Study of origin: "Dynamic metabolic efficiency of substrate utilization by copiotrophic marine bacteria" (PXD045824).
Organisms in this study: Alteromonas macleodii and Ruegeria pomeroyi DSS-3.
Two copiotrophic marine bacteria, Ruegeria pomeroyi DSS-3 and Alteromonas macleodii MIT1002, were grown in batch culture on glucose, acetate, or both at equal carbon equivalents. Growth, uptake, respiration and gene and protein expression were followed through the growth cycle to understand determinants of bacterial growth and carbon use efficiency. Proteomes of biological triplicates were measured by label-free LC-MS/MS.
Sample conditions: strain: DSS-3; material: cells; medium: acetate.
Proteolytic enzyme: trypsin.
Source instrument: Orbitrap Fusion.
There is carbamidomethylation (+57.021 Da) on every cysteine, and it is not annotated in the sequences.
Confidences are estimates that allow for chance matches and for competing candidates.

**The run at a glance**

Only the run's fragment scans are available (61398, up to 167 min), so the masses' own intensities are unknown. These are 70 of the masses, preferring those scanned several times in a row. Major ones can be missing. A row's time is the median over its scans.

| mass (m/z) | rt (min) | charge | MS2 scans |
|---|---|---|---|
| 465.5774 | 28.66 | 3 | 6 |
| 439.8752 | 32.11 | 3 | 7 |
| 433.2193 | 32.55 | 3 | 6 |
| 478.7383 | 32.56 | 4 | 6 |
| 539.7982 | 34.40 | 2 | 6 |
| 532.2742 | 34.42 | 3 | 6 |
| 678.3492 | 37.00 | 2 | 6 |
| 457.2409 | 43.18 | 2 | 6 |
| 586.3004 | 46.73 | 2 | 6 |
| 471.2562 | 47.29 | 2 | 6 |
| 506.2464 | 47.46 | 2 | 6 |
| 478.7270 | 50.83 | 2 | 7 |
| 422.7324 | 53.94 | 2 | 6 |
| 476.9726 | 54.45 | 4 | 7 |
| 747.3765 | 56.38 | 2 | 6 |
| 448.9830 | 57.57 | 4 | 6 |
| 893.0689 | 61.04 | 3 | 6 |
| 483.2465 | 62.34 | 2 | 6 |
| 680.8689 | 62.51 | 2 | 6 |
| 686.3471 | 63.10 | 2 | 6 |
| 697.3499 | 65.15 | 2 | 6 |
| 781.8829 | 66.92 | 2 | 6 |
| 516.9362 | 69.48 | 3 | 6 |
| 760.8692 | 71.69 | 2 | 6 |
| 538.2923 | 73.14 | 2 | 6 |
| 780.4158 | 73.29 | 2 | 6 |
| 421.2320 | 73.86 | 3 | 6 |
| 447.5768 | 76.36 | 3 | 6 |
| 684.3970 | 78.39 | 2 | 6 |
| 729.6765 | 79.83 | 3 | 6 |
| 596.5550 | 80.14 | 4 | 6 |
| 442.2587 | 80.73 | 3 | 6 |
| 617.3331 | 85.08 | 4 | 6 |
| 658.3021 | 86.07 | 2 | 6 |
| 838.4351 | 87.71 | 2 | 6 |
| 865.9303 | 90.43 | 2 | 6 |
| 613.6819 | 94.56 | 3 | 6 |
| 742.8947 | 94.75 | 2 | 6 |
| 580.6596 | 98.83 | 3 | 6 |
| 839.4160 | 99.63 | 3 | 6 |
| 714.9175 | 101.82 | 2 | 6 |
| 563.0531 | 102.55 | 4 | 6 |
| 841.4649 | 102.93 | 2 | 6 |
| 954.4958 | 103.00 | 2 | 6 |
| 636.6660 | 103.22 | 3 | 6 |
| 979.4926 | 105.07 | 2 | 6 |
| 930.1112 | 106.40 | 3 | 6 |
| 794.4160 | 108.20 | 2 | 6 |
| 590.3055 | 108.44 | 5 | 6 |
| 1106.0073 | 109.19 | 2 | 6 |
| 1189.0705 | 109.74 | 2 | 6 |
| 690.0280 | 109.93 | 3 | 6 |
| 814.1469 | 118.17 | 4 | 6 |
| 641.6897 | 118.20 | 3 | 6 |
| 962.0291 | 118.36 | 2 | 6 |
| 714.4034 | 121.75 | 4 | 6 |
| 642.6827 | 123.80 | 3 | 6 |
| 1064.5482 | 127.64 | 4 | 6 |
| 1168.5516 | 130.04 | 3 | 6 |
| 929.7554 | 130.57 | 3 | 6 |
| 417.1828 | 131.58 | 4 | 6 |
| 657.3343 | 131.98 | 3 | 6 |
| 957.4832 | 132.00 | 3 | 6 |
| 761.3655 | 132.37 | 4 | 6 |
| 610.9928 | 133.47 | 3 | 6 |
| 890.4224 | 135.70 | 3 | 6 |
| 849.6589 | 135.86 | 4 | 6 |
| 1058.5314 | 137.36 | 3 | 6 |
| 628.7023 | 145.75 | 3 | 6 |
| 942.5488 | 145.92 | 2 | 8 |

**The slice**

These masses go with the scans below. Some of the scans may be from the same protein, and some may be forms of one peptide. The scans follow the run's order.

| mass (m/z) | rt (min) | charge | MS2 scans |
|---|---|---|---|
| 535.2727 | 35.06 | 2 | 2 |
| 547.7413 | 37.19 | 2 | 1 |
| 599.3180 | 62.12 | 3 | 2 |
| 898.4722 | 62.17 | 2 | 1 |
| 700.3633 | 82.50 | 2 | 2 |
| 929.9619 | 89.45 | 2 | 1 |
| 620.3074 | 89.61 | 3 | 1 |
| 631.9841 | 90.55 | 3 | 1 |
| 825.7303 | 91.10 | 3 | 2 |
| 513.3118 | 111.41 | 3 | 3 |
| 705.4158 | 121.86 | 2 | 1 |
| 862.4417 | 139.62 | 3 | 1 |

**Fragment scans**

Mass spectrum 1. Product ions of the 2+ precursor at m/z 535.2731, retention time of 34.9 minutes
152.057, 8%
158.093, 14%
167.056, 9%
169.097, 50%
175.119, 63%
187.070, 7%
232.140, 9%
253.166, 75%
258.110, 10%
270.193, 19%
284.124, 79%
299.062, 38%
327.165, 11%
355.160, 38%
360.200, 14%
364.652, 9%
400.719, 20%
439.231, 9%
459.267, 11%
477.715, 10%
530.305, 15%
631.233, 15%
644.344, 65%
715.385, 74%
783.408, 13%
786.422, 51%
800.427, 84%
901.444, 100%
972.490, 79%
Interpretation: PADAANAVQGR (high, 99%)
Protein: Spermidine/putrescine import ATP-binding protein PotA (potG, Q5LMU4)
Fragment ions: [(158.093, "y1-NH3"), (169.097, "b2"), (175.119, "y1"), (187.070, "internal-AD"), (232.140, "y2"), (258.110, "internal-ADA"), (284.124, "b3"), (327.165, "a4"), (355.160, "b4"), (360.200, "y3"), (459.267, "y4"), (530.305, "y5"), (644.344, "y6"), (715.385, "y7"), (786.422, "y8"), (901.444, "y9"), (972.490, "y10")]

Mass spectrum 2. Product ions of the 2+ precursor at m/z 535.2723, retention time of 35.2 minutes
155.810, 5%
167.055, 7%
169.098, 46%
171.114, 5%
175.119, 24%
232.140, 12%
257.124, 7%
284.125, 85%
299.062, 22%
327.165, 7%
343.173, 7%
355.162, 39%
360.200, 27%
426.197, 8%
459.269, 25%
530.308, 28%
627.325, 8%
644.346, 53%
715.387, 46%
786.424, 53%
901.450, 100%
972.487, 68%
Same precursor as scan 1 and at about the same time. Shared peaks include scan 1's y3, y4, y5, y6, y7, y8, y9 and y10.
Interpretation: PADAANAVQGR (high, 99%)
Protein: Spermidine/putrescine import ATP-binding protein PotA (potG, Q5LMU4)
Fragment ions: [(169.098, "b2"), (171.114, "internal-AV"), (175.119, "y1"), (232.140, "y2"), (257.124, "internal-AAN"), (284.125, "b3"), (327.165, "a4"), (343.173, "y3-NH3"), (355.162, "b4"), (360.200, "y3"), (426.197, "b5"), (459.269, "y4"), (530.308, "y5"), (627.325, "y6-NH3"), (644.346, "y6"), (715.387, "y7"), (786.424, "y8"), (901.450, "y9"), (972.487, "y10")]

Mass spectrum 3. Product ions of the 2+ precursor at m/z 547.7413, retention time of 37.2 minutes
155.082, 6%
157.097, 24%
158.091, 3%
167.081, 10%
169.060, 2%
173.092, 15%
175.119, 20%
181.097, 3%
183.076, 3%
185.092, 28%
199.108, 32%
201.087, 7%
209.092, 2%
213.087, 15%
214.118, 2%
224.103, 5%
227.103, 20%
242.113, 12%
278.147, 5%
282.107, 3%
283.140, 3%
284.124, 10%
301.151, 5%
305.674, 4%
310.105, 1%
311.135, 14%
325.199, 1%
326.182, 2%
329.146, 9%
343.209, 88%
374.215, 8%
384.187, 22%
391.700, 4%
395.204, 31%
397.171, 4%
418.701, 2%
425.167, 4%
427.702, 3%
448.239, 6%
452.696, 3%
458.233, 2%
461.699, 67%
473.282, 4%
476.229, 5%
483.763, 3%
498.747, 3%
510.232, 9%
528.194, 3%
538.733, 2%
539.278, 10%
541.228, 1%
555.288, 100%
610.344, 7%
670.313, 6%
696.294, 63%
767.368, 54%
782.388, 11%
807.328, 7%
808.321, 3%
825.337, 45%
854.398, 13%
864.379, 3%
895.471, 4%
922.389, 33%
Interpretation: ATPEGEDGYR (high, 99%)
Protein: Spermidine/putrescine import ATP-binding protein PotA (potG, Q5LMU4)
Fragment ions: [(155.082, "b2-H2O"), (158.091, "y1-NH3"), (173.092, "b2"), (175.119, "y1"), (284.124, "internal-PEG"), (311.135, "y5-H2O 2+"), (395.204, "y3"), (452.696, "y8-H2O 2+"), (461.699, "y8 2+"), (510.232, "y4"), (528.194, "internal-PEGED"), (538.733, "parent-H2O 2+"), (696.294, "y6"), (807.328, "y7-H2O"), (825.337, "y7"), (922.389, "y8")]
Probable co-eluting peptide: SGPSPDPDPAR (2+, m/z 548.26): b3 242.113, b4 329.146, y3 343.209, y4 458.233, b6 541.228, y5 555.288, y6 670.313, y7 767.368, y8 854.398

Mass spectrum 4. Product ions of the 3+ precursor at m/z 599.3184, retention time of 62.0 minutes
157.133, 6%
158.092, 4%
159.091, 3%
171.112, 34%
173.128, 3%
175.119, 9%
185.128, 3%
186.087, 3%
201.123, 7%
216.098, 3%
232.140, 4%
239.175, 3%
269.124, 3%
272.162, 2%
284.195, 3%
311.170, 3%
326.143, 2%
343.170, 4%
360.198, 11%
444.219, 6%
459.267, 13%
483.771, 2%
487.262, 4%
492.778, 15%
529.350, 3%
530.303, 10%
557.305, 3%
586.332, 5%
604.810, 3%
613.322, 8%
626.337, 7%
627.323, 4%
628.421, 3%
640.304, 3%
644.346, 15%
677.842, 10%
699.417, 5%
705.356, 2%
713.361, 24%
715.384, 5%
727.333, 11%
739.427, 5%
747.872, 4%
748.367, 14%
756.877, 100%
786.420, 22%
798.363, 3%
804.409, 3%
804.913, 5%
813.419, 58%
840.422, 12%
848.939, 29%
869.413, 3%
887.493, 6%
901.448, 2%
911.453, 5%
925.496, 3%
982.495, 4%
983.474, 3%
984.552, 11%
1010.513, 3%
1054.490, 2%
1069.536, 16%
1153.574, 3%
Compared with scan 1, the neutral mass is about 726.40 Da heavier. The peaks in common include that scan's y2, y3, y4, y5, y6, y7, y8 and y9.
Interpretation: VAISAERPADAANAVQGR (high, 99%)
Protein: Spermidine/putrescine import ATP-binding protein PotA (potG, Q5LMU4)
Fragment ions: [(157.133, "internal-AI-CO"), (158.092, "y1-NH3"), (171.112, "b2"), (173.128, "internal-IS-CO"), (175.119, "y1"), (185.128, "internal-AI"), (186.087, "internal-AN"), (201.123, "internal-IS"), (232.140, "y2"), (272.162, "internal-AIS"), (284.195, "b3"), (343.170, "y3-NH3"), (360.198, "y3"), (444.219, "internal-SAER"), (459.267, "y4"), (530.303, "y5"), (604.810, "y12-NH3 2+"), (613.322, "y12 2+"), (627.323, "y6-NH3"), (644.346, "y6"), (677.842, "y13 2+"), (713.361, "y14 2+"), (715.384, "y7"), (747.872, "y15-H2O 2+"), (748.367, "y15-NH3 2+"), (756.877, "y15 2+"), (786.420, "y8"), (804.409, "y16-H2O 2+"), (804.913, "y16-NH3 2+"), (813.419, "y16 2+"), (840.422, "y17-NH3 2+"), (848.939, "y17 2+"), (901.448, "y9"), (1069.536, "y11")]

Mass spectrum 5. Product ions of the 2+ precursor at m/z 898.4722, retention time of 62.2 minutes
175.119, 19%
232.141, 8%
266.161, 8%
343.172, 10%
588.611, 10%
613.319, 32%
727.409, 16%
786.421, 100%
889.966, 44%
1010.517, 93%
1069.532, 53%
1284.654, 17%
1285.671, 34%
The same neutral mass as scan 4, at another charge and at about the same time. The peaks in common include scan 4's y1, y2, y8, y11 and y12 2+.
Interpretation: VAISAERPADAANAVQGR (fairly high, 90%)
Protein: Spermidine/putrescine import ATP-binding protein PotA (potG, Q5LMU4)
Fragment ions: [(175.119, "y1"), (232.141, "y2"), (343.172, "y3-NH3"), (613.319, "y12 2+"), (727.409, "b7"), (786.421, "y8"), (889.966, "parent-NH3 2+"), (1010.517, "b10"), (1069.532, "y11")]

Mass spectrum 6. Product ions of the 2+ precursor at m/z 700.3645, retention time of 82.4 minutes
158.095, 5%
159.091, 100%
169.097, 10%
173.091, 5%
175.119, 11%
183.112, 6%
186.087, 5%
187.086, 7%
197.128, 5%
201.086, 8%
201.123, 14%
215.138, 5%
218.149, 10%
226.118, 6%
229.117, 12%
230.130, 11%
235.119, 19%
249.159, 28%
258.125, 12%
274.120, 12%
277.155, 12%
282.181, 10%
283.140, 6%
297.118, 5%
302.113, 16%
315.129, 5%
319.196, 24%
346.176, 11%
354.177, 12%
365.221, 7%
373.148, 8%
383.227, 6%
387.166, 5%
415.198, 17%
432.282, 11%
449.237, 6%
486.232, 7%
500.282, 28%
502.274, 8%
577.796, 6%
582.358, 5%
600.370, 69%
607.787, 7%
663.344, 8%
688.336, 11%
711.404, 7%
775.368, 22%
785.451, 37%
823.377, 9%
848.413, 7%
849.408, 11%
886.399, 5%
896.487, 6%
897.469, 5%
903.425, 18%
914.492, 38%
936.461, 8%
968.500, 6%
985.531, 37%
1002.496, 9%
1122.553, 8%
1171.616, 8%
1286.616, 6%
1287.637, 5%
Interpretation: IDWAEGQPALTAK (high, 99%)
Protein: Spermidine/putrescine import ATP-binding protein PotA (potG, Q5LMU4)
Fragment ions: [(159.091, "W immonium"), (169.097, "internal-PA"), (173.091, "internal-TA"), (186.087, "internal-GQ"), (197.128, "internal-LT-H2O"), (201.086, "internal-AE"), (201.123, "a2"), (215.138, "internal-LT"), (218.149, "y2"), (226.118, "internal-QP"), (229.117, "b2"), (230.130, "internal-WA-CO"), (258.125, "internal-WA"), (274.120, "internal-DW-CO"), (282.181, "internal-PAL"), (283.140, "internal-GQP"), (297.118, "internal-EGQ-H2O"), (302.113, "internal-DW"), (315.129, "internal-EGQ"), (319.196, "y3"), (354.177, "internal-GQPA"), (373.148, "internal-DWA"), (383.227, "internal-PALT"), (387.166, "internal-WAE"), (415.198, "b3"), (432.282, "y4"), (449.237, "y9-NH3 2+"), (486.232, "b4"), (577.796, "y11-NH3 2+"), (582.358, "y6-H2O"), (600.370, "y6"), (711.404, "y7-NH3"), (785.451, "y8"), (896.487, "y9-H2O"), (897.469, "y9-NH3"), (914.492, "y9"), (968.500, "y10-NH3"), (985.531, "y10"), (1171.616, "y11")]

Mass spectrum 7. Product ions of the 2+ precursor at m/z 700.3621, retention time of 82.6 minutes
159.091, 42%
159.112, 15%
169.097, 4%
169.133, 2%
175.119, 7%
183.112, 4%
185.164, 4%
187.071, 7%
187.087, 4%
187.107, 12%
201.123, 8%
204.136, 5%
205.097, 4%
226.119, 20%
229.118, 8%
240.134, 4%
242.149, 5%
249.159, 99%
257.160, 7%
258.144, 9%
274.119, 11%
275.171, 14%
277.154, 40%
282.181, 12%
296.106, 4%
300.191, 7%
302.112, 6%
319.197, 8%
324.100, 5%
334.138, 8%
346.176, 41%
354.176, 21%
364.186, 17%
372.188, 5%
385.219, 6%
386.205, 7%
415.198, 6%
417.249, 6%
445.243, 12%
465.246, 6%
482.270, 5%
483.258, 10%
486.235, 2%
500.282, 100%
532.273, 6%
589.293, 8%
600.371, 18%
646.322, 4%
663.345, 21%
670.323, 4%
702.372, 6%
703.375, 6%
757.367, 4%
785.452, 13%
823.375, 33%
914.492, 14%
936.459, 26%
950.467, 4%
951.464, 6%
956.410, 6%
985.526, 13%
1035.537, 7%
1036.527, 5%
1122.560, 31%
Same precursor as scan 6 and at about the same time. Shared peaks include scan 6's b2, b3, b4, y3, y6, y8, y9 and y10.
Interpretation: IDWAEGQPALTAK (fairly high, 90%)
Protein: Spermidine/putrescine import ATP-binding protein PotA (potG, Q5LMU4)
Fragment ions: [(159.091, "W immonium"), (201.123, "a2"), (229.118, "b2"), (319.197, "y3"), (415.198, "b3"), (486.235, "b4"), (600.371, "y6"), (785.452, "y8"), (914.492, "y9"), (985.526, "y10")]
Probable co-eluting peptide: YLSVICYPQQK (2+, m/z 699.86): y2 275.171, b2 277.154, b3 364.186, y4 500.282, y5 663.345, y6 823.375, y7 936.459, y9 1122.560

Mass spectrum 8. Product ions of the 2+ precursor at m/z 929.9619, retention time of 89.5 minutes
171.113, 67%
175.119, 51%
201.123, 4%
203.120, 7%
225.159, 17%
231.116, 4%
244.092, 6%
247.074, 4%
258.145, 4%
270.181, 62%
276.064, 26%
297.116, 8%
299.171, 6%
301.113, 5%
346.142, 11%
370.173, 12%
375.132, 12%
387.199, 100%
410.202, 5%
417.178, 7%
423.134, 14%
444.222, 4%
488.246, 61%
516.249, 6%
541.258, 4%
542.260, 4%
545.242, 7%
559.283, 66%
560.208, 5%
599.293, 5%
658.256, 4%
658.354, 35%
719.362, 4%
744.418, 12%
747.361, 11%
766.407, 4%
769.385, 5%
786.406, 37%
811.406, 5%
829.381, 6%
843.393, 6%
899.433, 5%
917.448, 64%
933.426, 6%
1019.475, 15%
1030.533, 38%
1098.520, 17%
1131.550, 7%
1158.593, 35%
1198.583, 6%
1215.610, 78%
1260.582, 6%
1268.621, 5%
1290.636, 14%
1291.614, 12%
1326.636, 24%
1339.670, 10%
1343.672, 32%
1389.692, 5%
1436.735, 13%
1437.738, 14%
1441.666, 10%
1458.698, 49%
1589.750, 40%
Interpretation: VAVMDQGQLMQVATPDR (high, 99%)
Protein: Spermidine/putrescine import ATP-binding protein PotA (potG, Q5LMU4)
Fragment ions: [(171.113, "b2"), (175.119, "y1"), (203.120, "internal-VM-CO"), (231.116, "internal-VM"), (244.092, "internal-DQ"), (247.074, "internal-MD"), (270.181, "b3"), (299.171, "internal-GQL"), (301.113, "internal-DQG"), (346.142, "internal-VMD"), (370.173, "y3-NH3"), (375.132, "internal-MDQ"), (387.199, "y3"), (417.178, "internal-AVMD"), (488.246, "y4"), (516.249, "b5"), (542.260, "y5-NH3"), (559.283, "y5"), (658.354, "y6"), (769.385, "y7-NH3"), (786.406, "y7"), (829.381, "b8"), (899.433, "y8-H2O"), (917.448, "y8"), (1030.533, "y9"), (1158.593, "y10"), (1198.583, "y11-NH3"), (1215.610, "y11"), (1326.636, "y12-NH3"), (1343.672, "y12"), (1441.666, "y13-NH3"), (1458.698, "y13"), (1589.750, "y14")]
Probable co-eluting peptide: AASRPVNDSAEVAQVGTISANGESEIGR (3+, m/z 929.13): y7 747.361, b8 811.406, y10 1019.475, b11 1098.520, b13 1268.621, y14 1389.692

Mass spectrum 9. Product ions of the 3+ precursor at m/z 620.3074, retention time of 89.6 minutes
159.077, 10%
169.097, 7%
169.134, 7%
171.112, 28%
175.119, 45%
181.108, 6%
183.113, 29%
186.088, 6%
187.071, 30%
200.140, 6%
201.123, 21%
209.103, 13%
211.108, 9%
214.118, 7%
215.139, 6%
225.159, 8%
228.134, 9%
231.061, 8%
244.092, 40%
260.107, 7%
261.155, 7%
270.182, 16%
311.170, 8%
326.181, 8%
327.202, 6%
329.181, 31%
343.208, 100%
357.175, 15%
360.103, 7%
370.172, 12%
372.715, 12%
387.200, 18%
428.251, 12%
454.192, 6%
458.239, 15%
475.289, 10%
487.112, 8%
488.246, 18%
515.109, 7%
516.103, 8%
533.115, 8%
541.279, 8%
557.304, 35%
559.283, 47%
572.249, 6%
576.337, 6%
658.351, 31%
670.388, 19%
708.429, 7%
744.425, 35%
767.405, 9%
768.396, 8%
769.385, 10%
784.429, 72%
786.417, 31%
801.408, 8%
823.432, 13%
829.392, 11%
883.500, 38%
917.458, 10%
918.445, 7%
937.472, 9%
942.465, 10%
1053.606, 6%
The same neutral mass as scan 8, in a different charge state and at about the same time. The peaks in common include that scan's b8, y1, y3, y4, y5, y6, y7 and y8.
Interpretation: VAVMDQGQLMQVATPDR (high, 99%)
Protein: Spermidine/putrescine import ATP-binding protein PotA (potG, Q5LMU4)
Fragment ions: [(171.112, "b2"), (175.119, "y1"), (270.182, "b3"), (370.172, "y3-NH3"), (387.200, "y3"), (488.246, "y4"), (541.279, "y5-H2O"), (559.283, "y5"), (658.351, "y6"), (768.396, "y7-H2O"), (769.385, "y7-NH3"), (786.417, "y7"), (829.392, "b8"), (917.458, "y8"), (942.465, "b9")]
Probable co-eluting peptide: GEGLVNIVDPAR (2+, m/z 620.34): b2 187.071, b3 244.092, y3 343.208, b4 357.175, y4 458.239, y5 557.304, y6 670.388, y7 784.429, y8 883.500, y10 1053.606

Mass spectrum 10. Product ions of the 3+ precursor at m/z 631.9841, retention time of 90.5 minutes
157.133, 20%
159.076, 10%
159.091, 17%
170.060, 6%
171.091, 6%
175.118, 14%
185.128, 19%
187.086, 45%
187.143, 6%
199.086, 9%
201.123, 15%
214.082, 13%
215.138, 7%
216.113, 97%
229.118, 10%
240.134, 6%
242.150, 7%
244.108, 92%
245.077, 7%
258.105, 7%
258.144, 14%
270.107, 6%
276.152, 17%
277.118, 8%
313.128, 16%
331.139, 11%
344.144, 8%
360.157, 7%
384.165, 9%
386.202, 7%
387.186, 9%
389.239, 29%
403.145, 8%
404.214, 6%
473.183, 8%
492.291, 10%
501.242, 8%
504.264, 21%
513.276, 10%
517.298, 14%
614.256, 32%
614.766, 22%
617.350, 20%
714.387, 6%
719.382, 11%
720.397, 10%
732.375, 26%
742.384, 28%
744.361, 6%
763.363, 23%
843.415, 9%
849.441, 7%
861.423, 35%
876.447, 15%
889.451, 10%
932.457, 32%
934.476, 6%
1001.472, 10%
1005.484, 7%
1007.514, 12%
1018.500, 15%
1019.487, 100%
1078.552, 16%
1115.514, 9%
Interpretation: LRQDTQFELMDIQEK (high, 99%)
Protein: Spermidine/putrescine import ATP-binding protein PotA (potG, Q5LMU4)
Fragment ions: [(258.144, "y2-H2O"), (276.152, "y2"), (386.202, "y3-H2O"), (387.186, "y3-NH3"), (404.214, "y3"), (501.242, "b8-NH3 2+"), (513.276, "b4"), (517.298, "y4"), (714.387, "a6"), (742.384, "b6"), (763.363, "y6"), (876.447, "y7"), (889.451, "b7"), (1001.472, "b8-NH3"), (1005.484, "y8"), (1018.500, "b8")]

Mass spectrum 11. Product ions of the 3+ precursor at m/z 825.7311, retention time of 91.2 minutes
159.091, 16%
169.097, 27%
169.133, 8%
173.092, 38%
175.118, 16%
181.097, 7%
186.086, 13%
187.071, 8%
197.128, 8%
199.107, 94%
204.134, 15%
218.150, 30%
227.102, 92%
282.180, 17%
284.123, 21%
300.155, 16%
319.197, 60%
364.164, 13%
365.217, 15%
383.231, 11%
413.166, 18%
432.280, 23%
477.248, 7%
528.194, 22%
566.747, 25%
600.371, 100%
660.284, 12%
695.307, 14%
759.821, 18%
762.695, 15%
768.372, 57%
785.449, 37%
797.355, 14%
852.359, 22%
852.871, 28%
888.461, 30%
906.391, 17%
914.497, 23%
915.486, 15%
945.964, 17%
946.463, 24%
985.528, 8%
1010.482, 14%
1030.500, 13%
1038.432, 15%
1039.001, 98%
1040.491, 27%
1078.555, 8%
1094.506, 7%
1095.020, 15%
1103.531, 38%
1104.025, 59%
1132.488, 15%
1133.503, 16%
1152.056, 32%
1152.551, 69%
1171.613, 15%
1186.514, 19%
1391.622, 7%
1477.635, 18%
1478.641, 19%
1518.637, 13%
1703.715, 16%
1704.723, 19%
Against scan 6, the neutral mass is about 1075.46 Da heavier. The peaks in common include scan 6's y2, y3, y4, y6, y8, y9, y10 and y11.
Interpretation: ATPEGEDGYRIDWAEGQPALTAK (high, 99%)
Protein: Spermidine/putrescine import ATP-binding protein PotA (potG, Q5LMU4)
Fragment ions: [(159.091, "W immonium"), (173.092, "b2"), (218.150, "y2"), (282.180, "internal-PAL"), (284.123, "internal-PEG"), (319.197, "y3"), (383.231, "internal-PALT"), (413.166, "internal-PEGE"), (432.280, "y4"), (528.194, "internal-PEGED"), (600.371, "y6"), (768.372, "y21 3+"), (785.449, "y8"), (888.461, "y16 2+"), (914.497, "y9"), (945.964, "y17 2+"), (946.463, "y17 2+ M+1"), (985.528, "y10"), (1010.482, "y18 2+"), (1030.500, "y19-NH3 2+"), (1039.001, "y19 2+"), (1094.506, "y20-H2O 2+"), (1095.020, "y20-NH3 2+"), (1103.531, "y20 2+"), (1104.025, "y20 2+ M+1"), (1152.056, "y21 2+"), (1152.551, "y21 2+ M+1"), (1171.613, "y11")]

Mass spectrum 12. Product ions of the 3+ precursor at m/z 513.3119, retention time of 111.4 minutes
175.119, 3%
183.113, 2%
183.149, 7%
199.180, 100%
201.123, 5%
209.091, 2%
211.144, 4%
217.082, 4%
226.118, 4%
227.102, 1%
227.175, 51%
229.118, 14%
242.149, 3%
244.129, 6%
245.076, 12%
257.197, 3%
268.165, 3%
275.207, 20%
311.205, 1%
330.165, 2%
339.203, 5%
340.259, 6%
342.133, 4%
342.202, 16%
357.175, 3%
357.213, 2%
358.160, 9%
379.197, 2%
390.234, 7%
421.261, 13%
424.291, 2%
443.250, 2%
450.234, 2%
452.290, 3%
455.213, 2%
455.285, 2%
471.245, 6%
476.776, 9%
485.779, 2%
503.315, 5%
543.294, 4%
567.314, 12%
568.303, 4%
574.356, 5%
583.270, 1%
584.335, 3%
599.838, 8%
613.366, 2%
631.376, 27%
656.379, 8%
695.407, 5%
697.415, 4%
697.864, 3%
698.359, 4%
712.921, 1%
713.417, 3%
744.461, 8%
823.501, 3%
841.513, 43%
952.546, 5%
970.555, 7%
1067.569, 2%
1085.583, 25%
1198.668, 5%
Interpretation: LLLLDEPLGALDKK (high, 99%)
Protein: Spermidine/putrescine import ATP-binding protein PotA (potG, Q5LMU4)
Fragment ions: [(183.149, "internal-PL-CO"), (199.180, "a2"), (201.123, "internal-LD-CO"), (209.091, "internal-EP-H2O"), (211.144, "internal-PL"), (217.082, "internal-DE-CO"), (227.102, "internal-EP"), (227.175, "b2"), (229.118, "internal-LD"), (242.149, "internal-LGA"), (244.129, "internal-DK"), (245.076, "internal-DE"), (257.197, "y2-H2O"), (268.165, "internal-PLG"), (275.207, "y2"), (339.203, "internal-PLGA"), (340.259, "b3"), (342.202, "internal-LLD"), (357.175, "internal-GALD"), (357.213, "internal-LDK"), (358.160, "internal-LDE"), (390.234, "y3"), (421.261, "y8 2+"), (455.213, "internal-LDEP"), (455.285, "internal-LLLD"), (471.245, "internal-LLDE"), (476.776, "y9-H2O 2+"), (485.779, "y9 2+"), (503.315, "y4"), (543.294, "y10 2+"), (567.314, "internal-PLGALD"), (574.356, "y5"), (599.838, "y11 2+"), (613.366, "y6-H2O"), (631.376, "y6"), (656.379, "y12 2+"), (697.415, "b6"), (712.921, "y13 2+"), (744.461, "y7"), (823.501, "y8-H2O"), (841.513, "y8"), (952.546, "y9-H2O"), (970.555, "y9"), (1067.569, "y10-H2O"), (1085.583, "y10"), (1198.668, "y11")]

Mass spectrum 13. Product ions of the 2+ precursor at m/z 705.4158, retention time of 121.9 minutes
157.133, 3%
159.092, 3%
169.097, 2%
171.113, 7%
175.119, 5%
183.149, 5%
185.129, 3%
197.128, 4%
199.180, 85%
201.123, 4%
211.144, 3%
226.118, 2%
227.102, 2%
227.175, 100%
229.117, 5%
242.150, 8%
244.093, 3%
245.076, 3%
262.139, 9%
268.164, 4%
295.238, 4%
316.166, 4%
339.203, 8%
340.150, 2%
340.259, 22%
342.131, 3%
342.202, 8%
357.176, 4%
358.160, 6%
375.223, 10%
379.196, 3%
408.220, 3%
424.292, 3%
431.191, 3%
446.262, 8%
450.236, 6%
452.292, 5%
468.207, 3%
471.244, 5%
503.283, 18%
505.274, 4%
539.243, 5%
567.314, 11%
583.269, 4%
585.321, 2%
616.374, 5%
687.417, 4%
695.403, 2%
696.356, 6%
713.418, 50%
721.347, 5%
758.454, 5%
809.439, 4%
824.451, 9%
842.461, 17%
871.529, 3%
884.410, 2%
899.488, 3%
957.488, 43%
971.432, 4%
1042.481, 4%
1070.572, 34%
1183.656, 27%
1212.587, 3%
Compared with scan 12, the neutral mass is about 128.10 Da lighter. Shared peaks include that scan's b2 and b3. Moved by the same mass: scan 12's y3 to 262.139 (y2 here), y4 to 375.223 (y3 here), y5 to 446.262 (y4 here), y6 to 503.283 (y5 here), y8 to 713.418 (y7 here).
Interpretation: LLLLDEPLGALDK (high, 99%)
Protein: Spermidine/putrescine import ATP-binding protein PotA (potG, Q5LMU4)
Fragment ions: [(157.133, "internal-AL-CO"), (171.113, "internal-LG"), (183.149, "internal-PL-CO"), (185.129, "internal-AL"), (199.180, "a2"), (201.123, "internal-LD-CO"), (211.144, "internal-PL"), (227.102, "internal-EP"), (227.175, "b2"), (229.117, "internal-LD"), (242.150, "internal-LGA"), (245.076, "internal-DE"), (262.139, "y2"), (268.164, "internal-PLG"), (339.203, "internal-PLGA"), (340.150, "internal-LDE-H2O"), (340.259, "b3"), (342.131, "internal-DEP"), (342.202, "internal-LLD"), (357.176, "internal-GALD"), (358.160, "internal-LDE"), (375.223, "y3"), (446.262, "y4"), (471.244, "internal-LLDE"), (503.283, "y5"), (567.314, "internal-PLGALD"), (695.403, "y7-H2O"), (713.418, "y7"), (824.451, "y8-H2O"), (842.461, "y8"), (957.488, "y9"), (1070.572, "y10"), (1183.656, "y11")]

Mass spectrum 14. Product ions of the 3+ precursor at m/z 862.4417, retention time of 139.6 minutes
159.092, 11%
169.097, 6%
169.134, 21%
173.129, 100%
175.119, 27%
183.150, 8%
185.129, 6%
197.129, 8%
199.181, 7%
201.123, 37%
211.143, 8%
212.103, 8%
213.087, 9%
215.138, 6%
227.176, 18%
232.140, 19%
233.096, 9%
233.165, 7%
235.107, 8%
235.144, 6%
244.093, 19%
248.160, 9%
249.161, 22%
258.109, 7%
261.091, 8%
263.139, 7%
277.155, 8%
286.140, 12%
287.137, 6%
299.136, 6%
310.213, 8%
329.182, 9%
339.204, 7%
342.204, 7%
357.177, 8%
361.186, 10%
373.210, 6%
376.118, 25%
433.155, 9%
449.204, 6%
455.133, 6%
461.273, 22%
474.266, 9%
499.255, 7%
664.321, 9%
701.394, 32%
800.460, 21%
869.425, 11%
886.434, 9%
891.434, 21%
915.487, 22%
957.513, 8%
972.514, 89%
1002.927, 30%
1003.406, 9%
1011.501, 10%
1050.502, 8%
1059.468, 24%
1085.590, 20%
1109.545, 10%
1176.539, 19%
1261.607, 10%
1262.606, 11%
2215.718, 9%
Interpretation: IYETPNSVYVADFIGDVNIIEGR at M+1 (fairly high, 90%)
Protein: Spermidine/putrescine import ATP-binding protein PotA (potG, Q5LMU4)
Fragment ions: [(175.119, "y1"), (232.140, "y2"), (249.161, "a2"), (277.155, "b2"), (286.140, "internal-VAD"), (299.136, "internal-PNS"), (361.186, "y3"), (449.204, "internal-YVAD"), (474.266, "y4"), (701.394, "y6"), (800.460, "y7"), (886.434, "b8-H2O"), (915.487, "y8"), (972.514, "y9"), (1085.590, "y10")]

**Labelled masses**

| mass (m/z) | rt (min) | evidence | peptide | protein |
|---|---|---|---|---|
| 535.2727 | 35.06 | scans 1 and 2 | PADAANAVQGR | potG |
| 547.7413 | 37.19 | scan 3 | ATPEGEDGYR | potG |
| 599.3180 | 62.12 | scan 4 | VAISAERPADAANAVQGR | potG |
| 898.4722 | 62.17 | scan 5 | VAISAERPADAANAVQGR | potG |
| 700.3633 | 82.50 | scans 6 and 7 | IDWAEGQPALTAK | potG |
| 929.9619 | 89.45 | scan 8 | VAVMDQGQLMQVATPDR | potG |
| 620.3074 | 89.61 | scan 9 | VAVMDQGQLMQVATPDR | potG |
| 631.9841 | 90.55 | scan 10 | LRQDTQFELMDIQEK | potG |
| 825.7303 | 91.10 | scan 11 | ATPEGEDGYRIDWAEGQPALTAK | potG |
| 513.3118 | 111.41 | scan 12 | LLLLDEPLGALDKK | potG |
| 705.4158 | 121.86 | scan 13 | LLLLDEPLGALDK | potG |
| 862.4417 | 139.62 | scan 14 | IYETPNSVYVADFIGDVNIIEGR at M+1 | potG |

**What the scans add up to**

- Scans 1, 2, 3, 4, 5, 6, 7, 8, 9, 10, 11, 12, 13 and 14: 10 peptides of Spermidine/putrescine import ATP-binding protein PotA (potG, Q5LMU4). These scans cover residues 168-196, 218-280 and 300-317 of its 375 residues.